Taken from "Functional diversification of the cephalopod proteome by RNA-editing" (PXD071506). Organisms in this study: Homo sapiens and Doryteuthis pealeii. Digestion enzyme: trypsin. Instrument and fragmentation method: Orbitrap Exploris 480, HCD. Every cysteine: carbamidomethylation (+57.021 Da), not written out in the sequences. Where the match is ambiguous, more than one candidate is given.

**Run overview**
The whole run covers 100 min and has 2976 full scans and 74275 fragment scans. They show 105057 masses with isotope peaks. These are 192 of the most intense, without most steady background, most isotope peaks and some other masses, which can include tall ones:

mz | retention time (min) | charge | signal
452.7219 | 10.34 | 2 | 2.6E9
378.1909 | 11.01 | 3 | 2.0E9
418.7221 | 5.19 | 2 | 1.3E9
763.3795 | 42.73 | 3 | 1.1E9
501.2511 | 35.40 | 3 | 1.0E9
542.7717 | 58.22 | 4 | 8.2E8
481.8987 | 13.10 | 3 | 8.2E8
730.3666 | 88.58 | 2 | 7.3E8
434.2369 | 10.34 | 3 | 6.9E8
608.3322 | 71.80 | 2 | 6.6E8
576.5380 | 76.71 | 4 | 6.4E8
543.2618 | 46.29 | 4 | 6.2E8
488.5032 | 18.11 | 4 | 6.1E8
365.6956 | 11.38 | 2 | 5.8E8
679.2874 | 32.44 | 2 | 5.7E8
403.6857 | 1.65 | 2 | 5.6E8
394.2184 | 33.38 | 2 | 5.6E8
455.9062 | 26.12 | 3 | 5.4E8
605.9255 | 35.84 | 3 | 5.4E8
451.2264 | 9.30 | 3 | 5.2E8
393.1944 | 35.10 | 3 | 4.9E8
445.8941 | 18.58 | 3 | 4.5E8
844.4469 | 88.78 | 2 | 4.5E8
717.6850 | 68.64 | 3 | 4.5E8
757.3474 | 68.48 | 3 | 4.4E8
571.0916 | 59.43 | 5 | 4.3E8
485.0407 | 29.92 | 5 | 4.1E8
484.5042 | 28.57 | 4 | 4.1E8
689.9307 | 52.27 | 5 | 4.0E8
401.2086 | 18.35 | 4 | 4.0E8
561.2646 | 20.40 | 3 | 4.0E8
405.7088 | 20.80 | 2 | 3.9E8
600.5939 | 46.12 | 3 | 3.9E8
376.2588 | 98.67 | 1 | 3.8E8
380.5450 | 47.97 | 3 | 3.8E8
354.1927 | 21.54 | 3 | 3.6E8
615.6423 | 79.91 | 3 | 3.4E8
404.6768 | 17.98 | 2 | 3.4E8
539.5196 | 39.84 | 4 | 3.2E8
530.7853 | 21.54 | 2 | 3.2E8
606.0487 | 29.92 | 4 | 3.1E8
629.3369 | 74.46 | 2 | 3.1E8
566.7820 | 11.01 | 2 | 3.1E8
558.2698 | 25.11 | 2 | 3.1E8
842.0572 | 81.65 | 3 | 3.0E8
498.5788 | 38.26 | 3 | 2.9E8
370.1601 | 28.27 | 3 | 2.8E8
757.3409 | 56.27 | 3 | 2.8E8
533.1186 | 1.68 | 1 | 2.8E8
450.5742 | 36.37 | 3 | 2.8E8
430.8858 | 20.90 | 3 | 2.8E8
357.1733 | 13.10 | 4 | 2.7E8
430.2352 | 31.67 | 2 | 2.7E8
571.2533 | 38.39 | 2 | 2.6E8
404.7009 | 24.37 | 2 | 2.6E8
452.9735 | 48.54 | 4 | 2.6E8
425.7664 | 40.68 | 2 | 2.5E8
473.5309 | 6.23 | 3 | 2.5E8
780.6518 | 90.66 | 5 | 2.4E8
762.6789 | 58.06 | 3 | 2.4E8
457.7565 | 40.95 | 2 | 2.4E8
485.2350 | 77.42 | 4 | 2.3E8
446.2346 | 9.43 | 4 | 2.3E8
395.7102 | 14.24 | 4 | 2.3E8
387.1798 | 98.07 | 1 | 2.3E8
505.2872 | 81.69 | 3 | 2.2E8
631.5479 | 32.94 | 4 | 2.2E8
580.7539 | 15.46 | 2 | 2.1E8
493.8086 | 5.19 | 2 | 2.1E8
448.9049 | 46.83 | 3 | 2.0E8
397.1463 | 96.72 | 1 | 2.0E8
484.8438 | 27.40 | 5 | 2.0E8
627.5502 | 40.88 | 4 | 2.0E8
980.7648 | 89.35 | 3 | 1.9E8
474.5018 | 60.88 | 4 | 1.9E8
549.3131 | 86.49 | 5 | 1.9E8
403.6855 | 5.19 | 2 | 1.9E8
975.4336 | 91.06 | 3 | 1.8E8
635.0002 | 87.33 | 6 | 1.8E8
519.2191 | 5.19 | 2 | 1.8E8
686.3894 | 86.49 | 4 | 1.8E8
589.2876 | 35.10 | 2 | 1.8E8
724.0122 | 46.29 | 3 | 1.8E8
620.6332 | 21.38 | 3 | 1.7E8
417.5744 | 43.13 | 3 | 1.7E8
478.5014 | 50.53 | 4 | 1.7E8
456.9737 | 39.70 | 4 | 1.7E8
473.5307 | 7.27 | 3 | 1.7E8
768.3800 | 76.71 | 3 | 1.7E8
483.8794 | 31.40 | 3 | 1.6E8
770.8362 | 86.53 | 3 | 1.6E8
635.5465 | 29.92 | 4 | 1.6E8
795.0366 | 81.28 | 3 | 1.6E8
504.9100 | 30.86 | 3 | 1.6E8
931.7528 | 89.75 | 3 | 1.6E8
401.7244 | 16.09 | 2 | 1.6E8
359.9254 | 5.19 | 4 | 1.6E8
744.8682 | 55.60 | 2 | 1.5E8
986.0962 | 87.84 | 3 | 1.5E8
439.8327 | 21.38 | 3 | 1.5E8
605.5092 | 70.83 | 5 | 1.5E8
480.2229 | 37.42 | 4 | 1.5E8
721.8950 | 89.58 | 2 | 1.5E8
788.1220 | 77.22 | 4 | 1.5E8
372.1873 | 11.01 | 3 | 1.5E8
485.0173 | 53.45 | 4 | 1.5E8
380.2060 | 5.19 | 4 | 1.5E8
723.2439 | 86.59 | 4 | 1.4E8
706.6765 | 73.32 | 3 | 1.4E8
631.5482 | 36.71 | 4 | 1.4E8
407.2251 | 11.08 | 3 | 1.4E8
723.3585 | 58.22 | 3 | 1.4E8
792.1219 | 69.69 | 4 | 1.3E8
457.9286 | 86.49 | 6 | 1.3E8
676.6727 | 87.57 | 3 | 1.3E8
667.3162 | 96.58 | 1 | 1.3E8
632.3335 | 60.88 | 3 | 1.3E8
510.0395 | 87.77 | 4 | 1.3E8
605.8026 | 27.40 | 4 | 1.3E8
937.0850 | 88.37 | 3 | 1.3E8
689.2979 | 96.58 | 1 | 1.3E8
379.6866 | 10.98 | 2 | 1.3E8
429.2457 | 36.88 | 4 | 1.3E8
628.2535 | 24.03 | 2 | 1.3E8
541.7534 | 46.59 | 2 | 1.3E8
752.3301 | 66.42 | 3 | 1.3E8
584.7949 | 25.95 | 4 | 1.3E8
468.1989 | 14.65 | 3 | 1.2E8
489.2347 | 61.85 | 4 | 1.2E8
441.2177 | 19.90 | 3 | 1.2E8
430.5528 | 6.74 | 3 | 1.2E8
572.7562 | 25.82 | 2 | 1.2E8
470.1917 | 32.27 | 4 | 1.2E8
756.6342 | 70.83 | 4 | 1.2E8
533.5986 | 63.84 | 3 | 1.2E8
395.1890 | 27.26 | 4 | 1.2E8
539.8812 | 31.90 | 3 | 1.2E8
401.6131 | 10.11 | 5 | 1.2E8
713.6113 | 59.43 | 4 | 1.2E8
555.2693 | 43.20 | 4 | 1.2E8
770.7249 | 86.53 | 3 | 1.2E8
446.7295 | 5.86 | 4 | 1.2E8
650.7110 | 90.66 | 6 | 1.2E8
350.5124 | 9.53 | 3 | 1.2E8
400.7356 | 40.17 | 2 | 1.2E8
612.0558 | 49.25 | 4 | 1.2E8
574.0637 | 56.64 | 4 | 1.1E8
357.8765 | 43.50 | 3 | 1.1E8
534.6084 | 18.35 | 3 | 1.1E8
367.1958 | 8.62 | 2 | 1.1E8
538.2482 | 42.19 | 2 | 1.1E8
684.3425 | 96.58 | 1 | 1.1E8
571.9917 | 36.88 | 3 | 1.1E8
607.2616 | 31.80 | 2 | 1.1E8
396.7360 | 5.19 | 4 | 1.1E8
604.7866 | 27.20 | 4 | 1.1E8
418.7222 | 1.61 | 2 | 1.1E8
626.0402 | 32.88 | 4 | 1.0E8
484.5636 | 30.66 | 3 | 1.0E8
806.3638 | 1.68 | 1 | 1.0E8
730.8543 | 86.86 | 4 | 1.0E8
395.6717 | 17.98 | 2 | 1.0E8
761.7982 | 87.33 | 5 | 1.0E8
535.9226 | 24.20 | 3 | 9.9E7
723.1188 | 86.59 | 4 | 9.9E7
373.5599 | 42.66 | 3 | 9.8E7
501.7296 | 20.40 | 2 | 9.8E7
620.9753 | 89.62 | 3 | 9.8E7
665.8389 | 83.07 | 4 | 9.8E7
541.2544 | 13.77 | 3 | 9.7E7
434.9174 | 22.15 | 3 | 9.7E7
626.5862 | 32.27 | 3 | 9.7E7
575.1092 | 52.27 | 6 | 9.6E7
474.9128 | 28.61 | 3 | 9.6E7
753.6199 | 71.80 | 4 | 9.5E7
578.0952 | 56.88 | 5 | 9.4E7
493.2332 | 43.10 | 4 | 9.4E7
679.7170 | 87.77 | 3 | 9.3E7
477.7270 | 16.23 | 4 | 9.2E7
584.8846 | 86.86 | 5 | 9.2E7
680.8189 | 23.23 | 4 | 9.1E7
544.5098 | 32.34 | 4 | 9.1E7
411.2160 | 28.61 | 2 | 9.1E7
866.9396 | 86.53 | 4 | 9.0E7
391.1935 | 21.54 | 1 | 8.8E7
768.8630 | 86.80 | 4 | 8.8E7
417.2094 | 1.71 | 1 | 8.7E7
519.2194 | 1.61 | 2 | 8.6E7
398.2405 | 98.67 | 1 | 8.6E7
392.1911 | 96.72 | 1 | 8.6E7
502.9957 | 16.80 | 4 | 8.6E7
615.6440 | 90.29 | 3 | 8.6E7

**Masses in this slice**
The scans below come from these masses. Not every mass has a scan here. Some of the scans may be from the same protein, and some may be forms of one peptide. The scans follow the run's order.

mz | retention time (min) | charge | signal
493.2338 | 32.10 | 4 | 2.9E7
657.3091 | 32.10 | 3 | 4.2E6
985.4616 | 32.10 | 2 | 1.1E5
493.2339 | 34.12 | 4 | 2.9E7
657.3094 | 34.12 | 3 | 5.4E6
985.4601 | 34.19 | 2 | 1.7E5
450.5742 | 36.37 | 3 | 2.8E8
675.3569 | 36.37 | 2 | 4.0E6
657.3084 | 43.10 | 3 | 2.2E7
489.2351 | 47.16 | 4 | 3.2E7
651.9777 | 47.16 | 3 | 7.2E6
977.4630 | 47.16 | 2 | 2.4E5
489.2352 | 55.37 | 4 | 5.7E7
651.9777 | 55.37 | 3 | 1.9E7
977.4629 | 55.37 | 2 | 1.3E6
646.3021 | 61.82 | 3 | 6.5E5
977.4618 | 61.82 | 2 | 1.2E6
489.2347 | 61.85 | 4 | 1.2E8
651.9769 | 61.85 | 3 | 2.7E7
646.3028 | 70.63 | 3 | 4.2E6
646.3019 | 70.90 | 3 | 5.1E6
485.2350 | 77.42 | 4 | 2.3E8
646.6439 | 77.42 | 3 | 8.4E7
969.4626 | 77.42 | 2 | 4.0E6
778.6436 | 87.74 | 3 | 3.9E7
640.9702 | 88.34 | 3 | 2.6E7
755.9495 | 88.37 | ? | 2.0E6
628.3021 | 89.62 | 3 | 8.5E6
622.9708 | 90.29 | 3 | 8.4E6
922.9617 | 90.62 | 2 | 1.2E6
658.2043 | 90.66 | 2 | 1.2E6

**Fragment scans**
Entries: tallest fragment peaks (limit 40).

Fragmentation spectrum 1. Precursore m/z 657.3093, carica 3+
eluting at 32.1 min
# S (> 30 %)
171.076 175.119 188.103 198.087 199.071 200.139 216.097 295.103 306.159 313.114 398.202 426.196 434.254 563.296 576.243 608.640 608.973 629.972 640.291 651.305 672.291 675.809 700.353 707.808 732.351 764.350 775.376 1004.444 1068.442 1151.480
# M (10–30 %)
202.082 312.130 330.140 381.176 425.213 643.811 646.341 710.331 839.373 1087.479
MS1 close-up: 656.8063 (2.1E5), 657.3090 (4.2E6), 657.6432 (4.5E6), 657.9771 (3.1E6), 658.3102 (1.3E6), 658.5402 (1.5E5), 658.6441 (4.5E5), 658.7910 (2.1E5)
Assigned peaks: 175.119 [y1], 188.103 [a2], 198.087 [b2-H2O], 199.071 [b2-NH3], 200.139 [int. AK], 202.082 [int. SN], 216.097 [b2], 306.159 [y2], 312.130 [b3-H2O], 313.114 [b3-NH3], 330.140 [b3], 425.213 [b4-H2O], 426.196 [b4-NH3], 434.254 [y3], 563.296 [y4], 640.291 [y10-CH4SO++], 651.305 [precursor-H2O+++], 672.291 [y10++], 675.809 [y11-CH4SO++], 707.808 [y11++], 710.331 [y5], 732.351 [y12-CH4SO++], 764.350 [y12++], 775.376 [y6-CH4SO], 839.373 [y6], 1004.444 [y8-CH4SO], 1068.442 [y8], 1151.480 [y9-CH4SO]
Sequence: QSNILAKM[+15.9949]NDEM[+15.9949]EKMR (almost certain, 99%)
Protein: 70 kDa neurofilament protein (Q01241, Doryteuthis pealeii)

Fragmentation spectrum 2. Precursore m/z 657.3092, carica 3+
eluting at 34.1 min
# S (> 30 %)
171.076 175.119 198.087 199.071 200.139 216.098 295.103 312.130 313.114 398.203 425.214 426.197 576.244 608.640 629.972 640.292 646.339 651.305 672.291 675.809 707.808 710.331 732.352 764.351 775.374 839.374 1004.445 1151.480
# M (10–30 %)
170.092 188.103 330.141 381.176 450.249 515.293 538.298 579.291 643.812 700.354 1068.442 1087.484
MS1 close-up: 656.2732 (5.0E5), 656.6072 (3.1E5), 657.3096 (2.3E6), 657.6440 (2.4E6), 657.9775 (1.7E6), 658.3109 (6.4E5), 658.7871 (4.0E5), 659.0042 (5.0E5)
Same precursor as scan 1, but 2 min later. A modification may sit on another residue here, which would move the fragments between the two sites. Shared peaks include that scan's b3, y1, y5, y6, y8, y10++, y11++ and y12++.
Assigned peaks: 175.119 [y1], 188.103 [a2], 198.087 [b2-H2O], 199.071 [b2-NH3], 200.139 [int. AK], 216.098 [b2], 312.130 [b3-H2O], 313.114 [b3-NH3], 330.141 [b3], 425.214 [b4-H2O], 426.197 [b4-NH3], 450.249 [y3], 515.293 [y4-CH4SO], 538.298 [b5-H2O], 579.291 [y4], 640.292 [y10-CH4SO++], 651.305 [precursor-H2O+++], 672.291 [y10++], 675.809 [y11-CH4SO++], 707.808 [y11++], 710.331 [y5], 732.352 [y12-CH4SO++], 764.351 [y12++], 775.374 [y6-CH4SO], 839.374 [y6], 1004.445 [y8-CH4SO], 1068.442 [y8], 1151.480 [y9-CH4SO]
Sequence: QSNILAKM[+15.9949]NDEMEKM[+15.9949]R (almost certain, 99%)
Protein: 70 kDa neurofilament protein (Q01241, Doryteuthis pealeii)

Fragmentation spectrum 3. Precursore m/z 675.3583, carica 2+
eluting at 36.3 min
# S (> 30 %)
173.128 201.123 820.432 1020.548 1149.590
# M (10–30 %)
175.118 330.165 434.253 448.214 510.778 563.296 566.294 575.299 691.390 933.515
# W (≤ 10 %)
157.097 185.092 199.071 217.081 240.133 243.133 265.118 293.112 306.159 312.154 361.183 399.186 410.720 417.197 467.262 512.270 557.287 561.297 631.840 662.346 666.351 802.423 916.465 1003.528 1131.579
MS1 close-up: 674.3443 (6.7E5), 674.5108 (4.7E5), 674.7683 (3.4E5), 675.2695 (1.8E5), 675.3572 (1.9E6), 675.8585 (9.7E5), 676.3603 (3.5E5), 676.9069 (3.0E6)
Assigned peaks: 173.128 [a2], 175.118 [y1], 199.071 [int. ES-H2O], 201.123 [b2], 217.081 [int. ES], 243.133 [int. IE], 306.159 [y2], 312.154 [b3-H2O], 330.165 [b3], 399.186 [b4-H2O], 410.720 [y6++], 417.197 [b4], 434.253 [y3], 467.262 [y7++], 510.778 [y8++], 512.270 [b5-H2O], 563.296 [y4], 566.294 [y9-H2O++], 575.299 [y9++], 631.840 [y10++], 666.351 [precursor-H2O++], 691.390 [y5], 802.423 [y6-H2O], 820.432 [y6], 916.465 [b8], 933.515 [y7], 1003.528 [y8-NH3], 1020.548 [y8], 1131.579 [y9-H2O], 1149.590 [y9]
Sequence: SIESLEKEKMR (almost certain, 99%)
Protein: 70 kDa neurofilament protein (Q01241, Doryteuthis pealeii)

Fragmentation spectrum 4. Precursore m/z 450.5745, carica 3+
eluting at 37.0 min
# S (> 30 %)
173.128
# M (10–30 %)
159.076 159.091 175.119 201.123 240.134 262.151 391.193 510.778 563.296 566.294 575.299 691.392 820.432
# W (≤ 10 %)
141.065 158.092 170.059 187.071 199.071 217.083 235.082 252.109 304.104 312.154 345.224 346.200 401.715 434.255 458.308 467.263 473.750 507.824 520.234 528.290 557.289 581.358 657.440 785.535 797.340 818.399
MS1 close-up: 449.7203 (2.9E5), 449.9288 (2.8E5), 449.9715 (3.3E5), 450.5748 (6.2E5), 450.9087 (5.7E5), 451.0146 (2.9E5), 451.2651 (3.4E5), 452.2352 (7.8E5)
The same neutral mass as scan 3, in a different charge state. Recurring here: scan 3's y1, y3, y4, y5, y6, y7++, y8++ and y9++.
Assigned peaks: 158.092 [y1-NH3], 173.128 [a2], 175.119 [y1], 199.071 [int. ES-H2O], 201.123 [b2], 217.083 [int. ES], 312.154 [b3-H2O], 346.200 [y5++], 401.715 [y6-H2O++], 434.255 [y3], 467.263 [y7++], 510.778 [y8++], 563.296 [y4], 566.294 [y9-H2O++], 575.299 [y9++], 691.392 [y5], 820.432 [y6]
Sequence: SIESLEKEKMR (almost certain, 99%)
Protein: 70 kDa neurofilament protein (Q01241, Doryteuthis pealeii)

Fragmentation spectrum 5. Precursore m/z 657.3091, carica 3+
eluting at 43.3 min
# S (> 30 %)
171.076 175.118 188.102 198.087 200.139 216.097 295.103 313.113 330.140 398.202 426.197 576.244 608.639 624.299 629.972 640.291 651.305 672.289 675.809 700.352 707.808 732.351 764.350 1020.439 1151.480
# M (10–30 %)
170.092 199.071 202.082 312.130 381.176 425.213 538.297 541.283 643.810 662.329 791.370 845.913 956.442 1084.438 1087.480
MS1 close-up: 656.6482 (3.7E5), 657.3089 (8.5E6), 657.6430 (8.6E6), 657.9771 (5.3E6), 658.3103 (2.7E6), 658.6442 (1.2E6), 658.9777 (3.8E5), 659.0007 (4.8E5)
Same precursor as scan 2, but 9 min later. A modification may sit on another residue here, which would move the fragments between the two sites. The peaks in common include that scan's b2, b3, y1, y10++, y11++ and y12++.
Assigned peaks: 175.118 [y1], 188.102 [a2], 198.087 [b2-H2O], 199.071 [b2-NH3], 216.097 [b2], 312.130 [b3-H2O], 313.113 [b3-NH3], 330.140 [b3], 425.213 [b4-H2O], 426.197 [b4-NH3], 538.297 [b5-H2O], 640.291 [y10-CH4SO++], 651.305 [precursor-H2O+++], 662.329 [y5-CH4SO], 672.289 [y10++], 675.809 [y11-CH4SO++], 707.808 [y11++], 732.351 [y12-CH4SO++], 764.350 [y12++], 791.370 [y6-CH4SO], 1020.439 [y8-CH4SO], 1084.438 [y8], 1151.480 [y9-CH4SO]
Sequence: QSNILAKMNDEM[+15.9949]EKM[+15.9949]R (more likely than not, 80%) or QSNILAKM[+15.9949]NDEM[+15.9949]EKMR (less likely, 5%)
These differ only in where the modification sits.
Protein: 70 kDa neurofilament protein (Q01241, Doryteuthis pealeii)

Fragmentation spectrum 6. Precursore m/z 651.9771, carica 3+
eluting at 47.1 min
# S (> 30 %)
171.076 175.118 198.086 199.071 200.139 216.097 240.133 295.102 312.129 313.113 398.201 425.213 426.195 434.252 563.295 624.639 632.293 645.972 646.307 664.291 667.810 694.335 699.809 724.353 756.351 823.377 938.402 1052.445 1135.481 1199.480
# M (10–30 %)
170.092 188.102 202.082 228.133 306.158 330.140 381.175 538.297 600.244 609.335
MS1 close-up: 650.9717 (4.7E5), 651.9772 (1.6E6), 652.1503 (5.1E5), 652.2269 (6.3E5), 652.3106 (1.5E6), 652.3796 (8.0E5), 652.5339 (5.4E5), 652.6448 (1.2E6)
Compared with scan 2, this peptide measures about 16.00 Da lighter. Shared peaks include that scan's b2, b3 and y1. Moved by the same mass: scan 2's y3 to 434.252, y4 to 563.295, y5 to 694.335, y6 to 823.377, y8 to 1052.445.
Assigned peaks: 175.118 [y1], 188.102 [a2], 198.086 [b2-H2O], 199.071 [b2-NH3], 200.139 [int. AK], 202.082 [int. SN], 216.097 [b2], 228.133 [int. NI], 306.158 [y2], 312.129 [b3-H2O], 313.113 [b3-NH3], 330.140 [b3], 425.213 [b4-H2O], 426.195 [b4-NH3], 434.252 [y3], 538.297 [b5-H2O], 563.295 [y4], 600.244 [y9++], 609.335 [b6-H2O], 632.293 [y10-CH4SO++], 645.972 [precursor-H2O+++], 646.307 [precursor-H2O+++ M+1], 664.291 [y10++], 667.810 [y11-CH4SO++], 694.335 [y5], 699.809 [y11++], 724.353 [y12-CH4SO++], 756.351 [y12++], 823.377 [y6], 938.402 [y7], 1052.445 [y8], 1135.481 [y9-CH4SO], 1199.480 [y9]
Sequence: QSNILAKM[+15.9949]NDEMEKMR (almost certain, 99%)
Protein: 70 kDa neurofilament protein (Q01241, Doryteuthis pealeii)

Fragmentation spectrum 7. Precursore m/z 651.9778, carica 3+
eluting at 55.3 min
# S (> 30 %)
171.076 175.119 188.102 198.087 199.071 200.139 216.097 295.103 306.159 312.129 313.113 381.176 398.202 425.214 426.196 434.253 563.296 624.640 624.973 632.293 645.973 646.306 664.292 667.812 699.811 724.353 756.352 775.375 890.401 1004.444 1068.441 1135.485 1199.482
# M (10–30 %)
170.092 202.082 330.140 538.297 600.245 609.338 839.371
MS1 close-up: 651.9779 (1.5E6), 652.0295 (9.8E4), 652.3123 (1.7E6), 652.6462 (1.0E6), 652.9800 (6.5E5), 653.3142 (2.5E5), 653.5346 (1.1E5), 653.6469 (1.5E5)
Same precursor as scan 6, but 8 min later. A modification may sit on another residue here, which would move the fragments between the two sites. The peaks in common include scan 6's y2, y3, y4, y9, y9++, y10++, y11++ and y12++.
Assigned peaks: 175.119 [y1], 188.102 [a2], 198.087 [b2-H2O], 199.071 [b2-NH3], 200.139 [int. AK], 202.082 [int. SN], 216.097 [b2], 306.159 [y2], 312.129 [b3-H2O], 313.113 [b3-NH3], 330.140 [b3], 425.214 [b4-H2O], 426.196 [b4-NH3], 434.253 [y3], 538.297 [b5-H2O], 563.296 [y4], 600.245 [y9++], 609.338 [b6-H2O], 632.293 [y10-CH4SO++], 645.973 [precursor-H2O+++], 646.306 [precursor-NH3+++], 664.292 [y10++], 667.812 [y11-CH4SO++], 699.811 [y11++], 724.353 [y12-CH4SO++], 756.352 [y12++], 775.375 [y6-CH4SO], 839.371 [y6], 890.401 [b15++], 1004.444 [y8-CH4SO], 1068.441 [y8], 1135.485 [y9-CH4SO], 1199.482 [y9]
Sequence: QSNILAKMNDEM[+15.9949]EKMR (almost certain, 99%)
Protein: 70 kDa neurofilament protein (Q01241, Doryteuthis pealeii)

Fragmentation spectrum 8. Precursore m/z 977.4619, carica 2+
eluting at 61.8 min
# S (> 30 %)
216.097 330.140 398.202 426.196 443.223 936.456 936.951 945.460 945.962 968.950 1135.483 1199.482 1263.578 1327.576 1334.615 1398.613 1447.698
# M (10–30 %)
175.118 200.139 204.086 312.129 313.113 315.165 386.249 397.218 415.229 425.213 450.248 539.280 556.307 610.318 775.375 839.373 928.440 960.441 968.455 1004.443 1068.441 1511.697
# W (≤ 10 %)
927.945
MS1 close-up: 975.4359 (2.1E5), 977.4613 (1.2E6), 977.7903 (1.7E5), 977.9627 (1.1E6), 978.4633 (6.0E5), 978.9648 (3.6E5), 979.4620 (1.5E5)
Same neutral mass as scan 6, at another charge, but 15 min later. A modification may sit on another residue here, which would move the fragments between the two sites. Shared peaks include that scan's b2, b3, y1 and y9.
Assigned peaks: 175.118 [y1], 200.139 [int. AK], 216.097 [b2], 312.129 [b3-H2O], 313.113 [b3-NH3], 315.165 [int. SNI], 330.140 [b3], 386.249 [y3-CH4SO], 415.229 [a4], 425.213 [b4-H2O], 426.196 [b4-NH3], 443.223 [b4], 450.248 [y3], 539.280 [b5-NH3], 556.307 [b5], 610.318 [b6-NH3], 775.375 [y6-CH4SO], 839.373 [y6], 945.460 [precursor-CH4SO++], 945.962 [precursor-CH4SO++ M+1], 968.455 [precursor-H2O++], 968.950 [precursor-NH3++], 1004.443 [y8-CH4SO], 1068.441 [y8], 1135.483 [y9-CH4SO], 1199.482 [y9], 1263.578 [y10-CH4SO], 1327.576 [y10], 1334.615 [y11-CH4SO], 1398.613 [y11], 1447.698 [y12-CH4SO], 1511.697 [y12]
Sequence: QSNILAKMNDEMEKM[+15.9949]R (highly likely, 95%)
Protein: 70 kDa neurofilament protein (Q01241, Doryteuthis pealeii)

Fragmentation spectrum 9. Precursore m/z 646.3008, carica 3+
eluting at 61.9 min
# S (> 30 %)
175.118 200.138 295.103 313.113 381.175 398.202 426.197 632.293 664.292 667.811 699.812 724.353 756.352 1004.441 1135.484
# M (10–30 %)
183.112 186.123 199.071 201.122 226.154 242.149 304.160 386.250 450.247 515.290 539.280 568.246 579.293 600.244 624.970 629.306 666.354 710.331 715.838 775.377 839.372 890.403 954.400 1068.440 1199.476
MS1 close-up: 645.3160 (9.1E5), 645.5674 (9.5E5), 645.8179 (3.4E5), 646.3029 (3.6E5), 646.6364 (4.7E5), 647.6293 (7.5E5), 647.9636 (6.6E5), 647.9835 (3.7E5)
Relative to scan 8, this peptide measures about 17.03 Da lighter. The peaks in common include that scan's y1, y3, y6, y8 and y9. Shifted by that mass: that scan's b2 to 199.071, b3 to 313.113, b4 to 426.197, b5 to 539.280.
Assigned peaks: 175.118 [y1], 199.071 [b2], 200.138 [int. AK], 295.103 [b3-H2O], 313.113 [b3], 386.250 [y3-CH4SO], 398.202 [a4], 426.197 [b4], 450.247 [y3], 515.290 [y4-CH4SO], 539.280 [b5], 568.246 [y9-CH4SO++], 579.293 [y4], 600.244 [y9++], 624.970 [precursor-CH4SO+++], 632.293 [y10-CH4SO++], 664.292 [y10++], 667.811 [y11-CH4SO++], 699.812 [y11++], 710.331 [y5], 724.353 [y12-CH4SO++], 756.352 [y12++], 775.377 [y6-CH4SO], 839.372 [y6], 890.403 [y7-CH4SO], 954.400 [y7], 1004.441 [y8-CH4SO], 1068.440 [y8], 1135.484 [y9-CH4SO], 1199.476 [y9]
Sequence: [-17.0265]-QSNILAKMNDEMEKM[+15.9949]R (almost certain, 99%)
Protein: 70 kDa neurofilament protein (Q01241, Doryteuthis pealeii)

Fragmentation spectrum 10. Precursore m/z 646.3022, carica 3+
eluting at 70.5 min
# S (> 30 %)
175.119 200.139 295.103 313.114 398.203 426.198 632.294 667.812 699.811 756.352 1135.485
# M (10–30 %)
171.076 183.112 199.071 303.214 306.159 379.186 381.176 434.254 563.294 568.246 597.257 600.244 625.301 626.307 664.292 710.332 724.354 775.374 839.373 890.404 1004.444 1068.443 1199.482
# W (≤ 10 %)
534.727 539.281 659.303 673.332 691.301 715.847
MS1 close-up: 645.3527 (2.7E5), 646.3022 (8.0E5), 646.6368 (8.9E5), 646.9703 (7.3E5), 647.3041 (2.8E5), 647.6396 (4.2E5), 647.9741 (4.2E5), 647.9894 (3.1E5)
The same precursor as scan 9, but 9 min later. A modification may sit on another residue here, which would move the fragments between the two sites. Shared peaks include scan 9's y5, y6, y8, y9, y9++, y10++, y11++ and y12++.
Assigned peaks: 171.076 [a2], 175.119 [y1], 199.071 [b2], 200.139 [int. AK], 295.103 [b3-H2O], 306.159 [y2], 313.114 [b3], 398.203 [a4], 426.198 [b4], 434.254 [y3], 534.727 [y8++], 539.281 [b5], 563.294 [y4], 568.246 [y9-CH4SO++], 600.244 [y9++], 632.294 [y10-CH4SO++], 664.292 [y10++], 667.812 [y11-CH4SO++], 691.301 [y11-NH3++], 699.811 [y11++], 710.332 [y5], 724.354 [y12-CH4SO++], 756.352 [y12++], 775.374 [y6-CH4SO], 839.373 [y6], 890.404 [y7-CH4SO], 1004.444 [y8-CH4SO], 1068.443 [y8], 1135.485 [y9-CH4SO], 1199.482 [y9]
Sequence: [-17.0265]-QSNILAKMNDEM[+15.9949]EKMR (almost certain, 99%)
Protein: 70 kDa neurofilament protein (Q01241, Doryteuthis pealeii)

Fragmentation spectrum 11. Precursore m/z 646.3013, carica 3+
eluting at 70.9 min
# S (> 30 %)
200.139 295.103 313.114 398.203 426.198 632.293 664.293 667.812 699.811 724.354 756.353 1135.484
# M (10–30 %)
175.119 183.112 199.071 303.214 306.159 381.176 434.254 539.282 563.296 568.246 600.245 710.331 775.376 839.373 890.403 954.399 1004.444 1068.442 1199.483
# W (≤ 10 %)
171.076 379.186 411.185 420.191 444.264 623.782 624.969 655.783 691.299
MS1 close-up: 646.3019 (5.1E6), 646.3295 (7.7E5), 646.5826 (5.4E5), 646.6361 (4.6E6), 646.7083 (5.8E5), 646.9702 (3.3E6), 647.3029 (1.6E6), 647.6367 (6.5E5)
The same precursor as scan 9, but 9 min later. A modification may sit on another residue here, which would move the fragments between the two sites. The peaks in common include that scan's y6, y7, y8, y9, y9++, y10++, y11++ and y12++.
Assigned peaks: 171.076 [a2], 175.119 [y1], 199.071 [b2], 200.139 [int. AK], 295.103 [b3-H2O], 306.159 [y2], 313.114 [b3], 398.203 [a4], 411.185 [y6-H2O++], 420.191 [y6++], 426.198 [b4], 434.254 [y3], 444.264 [int. LAKM], 539.282 [b5], 563.296 [y4], 568.246 [y9-CH4SO++], 600.245 [y9++], 624.969 [precursor-CH4SO+++], 632.293 [y10-CH4SO++], 655.783 [y10-NH3++], 664.293 [y10++], 667.812 [y11-CH4SO++], 691.299 [y11-NH3++], 699.811 [y11++], 710.331 [y5], 724.354 [y12-CH4SO++], 756.353 [y12++], 775.376 [y6-CH4SO], 839.373 [y6], 890.403 [y7-CH4SO], 954.399 [y7], 1004.444 [y8-CH4SO], 1068.442 [y8], 1135.484 [y9-CH4SO], 1199.483 [y9]
Sequence: [-17.0265]-QSNILAKMNDEM[+15.9949]EKMR (almost certain, 99%)
Protein: 70 kDa neurofilament protein (Q01241, Doryteuthis pealeii)

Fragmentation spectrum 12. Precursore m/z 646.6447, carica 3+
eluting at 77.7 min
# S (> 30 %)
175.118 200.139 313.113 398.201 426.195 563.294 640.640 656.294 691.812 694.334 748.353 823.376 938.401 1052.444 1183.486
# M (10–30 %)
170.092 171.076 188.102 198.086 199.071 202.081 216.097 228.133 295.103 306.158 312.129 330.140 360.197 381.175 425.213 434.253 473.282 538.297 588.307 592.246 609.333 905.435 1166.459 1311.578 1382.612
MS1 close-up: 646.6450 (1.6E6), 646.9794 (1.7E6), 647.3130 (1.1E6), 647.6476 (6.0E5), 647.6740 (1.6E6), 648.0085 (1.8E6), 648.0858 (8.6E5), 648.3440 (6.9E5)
Relative to scan 8, the neutral mass is about 16.00 Da lighter. Shared peaks include that scan's b2, b3 and y1. Moved by the same mass: scan 8's y3 to 434.253, y6 to 823.376, y8 to 1052.444, y9 to 1183.486, y10 to 1311.578.
Assigned peaks: 175.118 [y1], 188.102 [a2], 198.086 [b2-H2O], 199.071 [b2-NH3], 200.139 [int. AK], 202.081 [int. SN], 216.097 [b2], 228.133 [int. NI], 306.158 [y2], 312.129 [b3-H2O], 313.113 [b3-NH3], 330.140 [b3], 425.213 [b4-H2O], 426.195 [b4-NH3], 434.253 [y3], 538.297 [b5-H2O], 563.294 [y4], 592.246 [y9++], 609.333 [b6-H2O], 640.640 [precursor-H2O+++], 656.294 [y10++], 691.812 [y11++], 694.334 [y5], 748.353 [y12++], 823.376 [y6], 905.435 [y15++], 938.401 [y7], 1052.444 [y8], 1166.459 [y9-NH3], 1183.486 [y9], 1311.578 [y10], 1382.612 [y11]
Sequence: QSNILAKMNDEMEKMR (almost certain, 99%)
Protein: 70 kDa neurofilament protein (Q01241, Doryteuthis pealeii)

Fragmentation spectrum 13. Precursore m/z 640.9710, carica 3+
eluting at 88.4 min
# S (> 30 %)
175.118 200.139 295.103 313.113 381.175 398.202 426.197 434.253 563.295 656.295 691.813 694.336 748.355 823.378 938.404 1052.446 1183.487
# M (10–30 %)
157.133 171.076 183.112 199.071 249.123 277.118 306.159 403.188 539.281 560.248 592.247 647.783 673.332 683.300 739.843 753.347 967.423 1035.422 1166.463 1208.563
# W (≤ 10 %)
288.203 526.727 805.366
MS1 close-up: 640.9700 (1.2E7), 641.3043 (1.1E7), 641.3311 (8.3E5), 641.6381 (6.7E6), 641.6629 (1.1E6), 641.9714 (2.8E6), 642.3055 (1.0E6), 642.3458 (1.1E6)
Against scan 9, this peptide measures about 15.99 Da lighter. The peaks in common include scan 9's b2, b3, b4, b5 and y1. Shifted by that mass: that scan's y3 to 434.253, y4 to 563.295, y5 to 694.336, y6 to 823.378, y7 to 938.404.
Assigned peaks: 171.076 [a2], 175.118 [y1], 199.071 [b2], 200.139 [int. AK], 295.103 [b3-H2O], 306.159 [y2], 313.113 [b3], 398.202 [a4], 403.188 [y6-H2O++], 426.197 [b4], 434.253 [y3], 526.727 [y8++], 539.281 [b5], 563.295 [y4], 592.247 [y9++], 647.783 [y10-NH3++], 656.295 [y10++], 683.300 [y11-NH3++], 691.813 [y11++], 694.336 [y5], 739.843 [y12-NH3++], 748.355 [y12++], 805.366 [y6-H2O], 823.378 [y6], 938.404 [y7], 1035.422 [y8-NH3], 1052.446 [y8], 1166.463 [y9-NH3], 1183.487 [y9]
Sequence: [-17.0265]-QSNILAKMNDEMEKMR (almost certain, 99%)
Protein: 70 kDa neurofilament protein (Q01241, Doryteuthis pealeii)

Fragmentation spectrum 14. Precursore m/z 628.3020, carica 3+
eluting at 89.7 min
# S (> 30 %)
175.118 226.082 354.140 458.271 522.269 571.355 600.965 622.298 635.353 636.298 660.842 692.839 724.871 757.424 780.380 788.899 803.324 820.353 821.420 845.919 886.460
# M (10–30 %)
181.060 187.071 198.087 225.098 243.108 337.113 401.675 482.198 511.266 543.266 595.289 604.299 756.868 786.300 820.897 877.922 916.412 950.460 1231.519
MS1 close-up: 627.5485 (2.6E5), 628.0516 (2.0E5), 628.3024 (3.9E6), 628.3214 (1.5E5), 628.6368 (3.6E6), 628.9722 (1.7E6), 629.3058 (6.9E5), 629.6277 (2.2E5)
Assigned peaks: 175.118 [y1], 187.071 [int. EG], 225.098 [b2-H2O], 226.082 [b2-NH3], 243.108 [b2], 354.140 [b3-NH3], 458.271 [y4-CH4SO], 482.198 [b4-NH3], 522.269 [y4], 571.355 [y5-CH4SO], 604.299 [y11-CH4SO++], 622.298 [precursor-H2O+++], 635.353 [y5], 636.298 [y11++], 660.842 [y12-CH4SO++], 692.839 [y12++], 724.871 [y13-CH4SO++], 756.868 [y13++], 788.899 [y14-CH4SO++], 803.324 [b7-NH3], 820.353 [b7], 820.897 [y14++], 821.420 [y7], 845.919 [y15-CH4SO++], 877.922 [y15++], 886.460 [y8-CH4SO], 916.412 [b8-NH3], 950.460 [y8], 1231.519 [b11-NH3]
Sequence: QNQQLADLEGEISM[+15.9949]LR, carrying a sodium ion in place of a proton (+21.982 Da) at an undetermined site (highly likely, 90%)
Protein: 70 kDa neurofilament protein (Q01241, Doryteuthis pealeii)

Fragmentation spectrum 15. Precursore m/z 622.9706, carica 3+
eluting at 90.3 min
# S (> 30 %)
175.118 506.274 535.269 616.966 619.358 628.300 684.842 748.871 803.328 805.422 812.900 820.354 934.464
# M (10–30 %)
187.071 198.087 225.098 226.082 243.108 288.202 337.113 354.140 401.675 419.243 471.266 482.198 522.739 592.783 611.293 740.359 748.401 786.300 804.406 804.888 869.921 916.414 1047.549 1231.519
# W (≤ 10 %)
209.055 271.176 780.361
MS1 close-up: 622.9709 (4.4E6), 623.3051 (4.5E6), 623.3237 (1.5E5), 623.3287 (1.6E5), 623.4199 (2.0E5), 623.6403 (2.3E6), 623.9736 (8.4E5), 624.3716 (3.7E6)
Compared with scan 14, this peptide measures about 15.99 Da lighter. Shared peaks include scan 14's b2, b7 and y1. Shifted by that mass, divided by the ion's charge: that scan's y4 to 506.274, y5 to 619.358, y7 to 805.422, y8 to 934.464, y11++ to 628.300.
Assigned peaks: 175.118 [y1], 187.071 [int. EG], 209.055 [int. AD[+21.9819]], 225.098 [b2-H2O], 226.082 [b2-NH3], 243.108 [b2], 271.176 [y2-NH3], 288.202 [y2], 354.140 [b3-NH3], 419.243 [y3], 482.198 [b4-NH3], 506.274 [y4], 592.783 [y10++], 616.966 [precursor-H2O+++], 619.358 [y5], 628.300 [y11++], 684.842 [y12++], 740.359 [y13-NH3++], 748.401 [y6], 748.871 [y13++], 803.328 [b7-NH3], 805.422 [y7], 812.900 [y14++], 820.354 [b7], 869.921 [y15++], 916.414 [b8-NH3], 934.464 [y8], 1047.549 [y9], 1231.519 [b11-NH3]
Sequence: QNQQLADLEGEISMLR with a sodium ion in place of a proton (+21.982 Da); the site is not settled (highly likely, 90%)
Protein: 70 kDa neurofilament protein (Q01241, Doryteuthis pealeii)

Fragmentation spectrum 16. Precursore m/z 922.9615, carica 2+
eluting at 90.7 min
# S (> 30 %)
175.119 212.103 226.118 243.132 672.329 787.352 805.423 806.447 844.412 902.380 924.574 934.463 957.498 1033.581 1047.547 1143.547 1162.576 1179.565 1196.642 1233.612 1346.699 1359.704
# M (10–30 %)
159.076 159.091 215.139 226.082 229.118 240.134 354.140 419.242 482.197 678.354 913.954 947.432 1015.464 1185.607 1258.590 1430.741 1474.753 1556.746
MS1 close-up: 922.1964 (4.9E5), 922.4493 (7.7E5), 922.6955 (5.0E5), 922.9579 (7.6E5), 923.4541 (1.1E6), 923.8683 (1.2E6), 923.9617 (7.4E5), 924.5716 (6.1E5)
Relative to scan 15, this peptide measures about 21.98 Da lighter. Shared peaks include that scan's y1, y3, y7, y8 and y9.
Assigned peaks: 175.119 [y1], 226.082 [b2-NH3], 354.140 [b3-NH3], 419.242 [y3], 482.197 [b4-NH3], 805.423 [y7], 913.954 [precursor-H2O++], 934.463 [y8], 1047.547 [y9], 1162.576 [y10], 1233.612 [y11], 1346.699 [y12], 1474.753 [y13]
Sequence: QNQQLADLEGEISMLR (almost certain, 99%)
Protein: 70 kDa neurofilament protein (Q01241, Doryteuthis pealeii)

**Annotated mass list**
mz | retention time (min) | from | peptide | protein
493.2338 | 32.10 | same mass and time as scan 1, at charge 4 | QSNILAKM[+15.9949]NDEM[+15.9949]EKMR | 70 kDa neurofilament protein (Q01241)
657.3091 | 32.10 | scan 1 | QSNILAKM[+15.9949]NDEM[+15.9949]EKMR | 70 kDa neurofilament protein (Q01241)
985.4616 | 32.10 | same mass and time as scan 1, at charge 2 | QSNILAKM[+15.9949]NDEM[+15.9949]EKMR | 70 kDa neurofilament protein (Q01241)
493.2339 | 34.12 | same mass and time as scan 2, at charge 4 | QSNILAKM[+15.9949]NDEMEKM[+15.9949]R | 70 kDa neurofilament protein (Q01241)
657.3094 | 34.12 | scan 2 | QSNILAKM[+15.9949]NDEMEKM[+15.9949]R | 70 kDa neurofilament protein (Q01241)
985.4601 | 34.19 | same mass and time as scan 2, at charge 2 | QSNILAKM[+15.9949]NDEMEKM[+15.9949]R | 70 kDa neurofilament protein (Q01241)
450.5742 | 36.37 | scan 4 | SIESLEKEKMR | 70 kDa neurofilament protein (Q01241)
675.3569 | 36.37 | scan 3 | SIESLEKEKMR | 70 kDa neurofilament protein (Q01241)
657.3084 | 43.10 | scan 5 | QSNILAKMNDEM[+15.9949]EKM[+15.9949]R (site uncertain) | 70 kDa neurofilament protein (Q01241)
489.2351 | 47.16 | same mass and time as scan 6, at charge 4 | QSNILAKM[+15.9949]NDEMEKMR | 70 kDa neurofilament protein (Q01241)
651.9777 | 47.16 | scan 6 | QSNILAKM[+15.9949]NDEMEKMR | 70 kDa neurofilament protein (Q01241)
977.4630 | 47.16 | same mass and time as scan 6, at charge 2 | QSNILAKM[+15.9949]NDEMEKMR | 70 kDa neurofilament protein (Q01241)
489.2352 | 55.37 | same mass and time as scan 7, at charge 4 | QSNILAKMNDEM[+15.9949]EKMR | 70 kDa neurofilament protein (Q01241)
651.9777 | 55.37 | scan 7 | QSNILAKMNDEM[+15.9949]EKMR | 70 kDa neurofilament protein (Q01241)
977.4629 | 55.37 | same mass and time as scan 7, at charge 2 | QSNILAKMNDEM[+15.9949]EKMR | 70 kDa neurofilament protein (Q01241)
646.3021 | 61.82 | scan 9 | [-17.0265]-QSNILAKMNDEMEKM[+15.9949]R | 70 kDa neurofilament protein (Q01241)
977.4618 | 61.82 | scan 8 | QSNILAKMNDEMEKM[+15.9949]R | 70 kDa neurofilament protein (Q01241)
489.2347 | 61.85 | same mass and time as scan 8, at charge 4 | QSNILAKMNDEMEKM[+15.9949]R | 70 kDa neurofilament protein (Q01241)
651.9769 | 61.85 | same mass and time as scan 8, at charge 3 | QSNILAKMNDEMEKM[+15.9949]R | 70 kDa neurofilament protein (Q01241)
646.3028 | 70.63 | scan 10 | [-17.0265]-QSNILAKMNDEM[+15.9949]EKMR | 70 kDa neurofilament protein (Q01241)
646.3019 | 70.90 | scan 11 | [-17.0265]-QSNILAKMNDEM[+15.9949]EKMR | 70 kDa neurofilament protein (Q01241)
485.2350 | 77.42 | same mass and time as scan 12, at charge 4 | QSNILAKMNDEMEKMR | 70 kDa neurofilament protein (Q01241)
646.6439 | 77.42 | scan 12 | QSNILAKMNDEMEKMR | 70 kDa neurofilament protein (Q01241)
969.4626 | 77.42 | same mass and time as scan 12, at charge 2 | QSNILAKMNDEMEKMR | 70 kDa neurofilament protein (Q01241)
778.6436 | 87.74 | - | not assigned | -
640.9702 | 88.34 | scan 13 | [-17.0265]-QSNILAKMNDEMEKMR | 70 kDa neurofilament protein (Q01241)
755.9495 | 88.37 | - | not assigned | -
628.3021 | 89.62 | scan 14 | QNQQLADLEGEISM[+15.9949]LR with a sodium ion in place of a proton (+21.982 Da) (unlocalised) | 70 kDa neurofilament protein (Q01241)
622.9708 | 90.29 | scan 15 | QNQQLADLEGEISMLR with a sodium ion in place of a proton (+21.982 Da) (unlocalised) | 70 kDa neurofilament protein (Q01241)
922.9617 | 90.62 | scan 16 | QNQQLADLEGEISMLR | 70 kDa neurofilament protein (Q01241)
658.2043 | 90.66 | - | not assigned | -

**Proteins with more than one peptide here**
- Scans 1, 2, 3, 4, 5, 6, 7, 8, 9, 10, 11, 12, 13, 14, 15 and 16: 3 peptides of 70 kDa neurofilament protein (Q01241, Doryteuthis pealeii). These scans cover residues 202-217 and 219-245 of its 615 residues.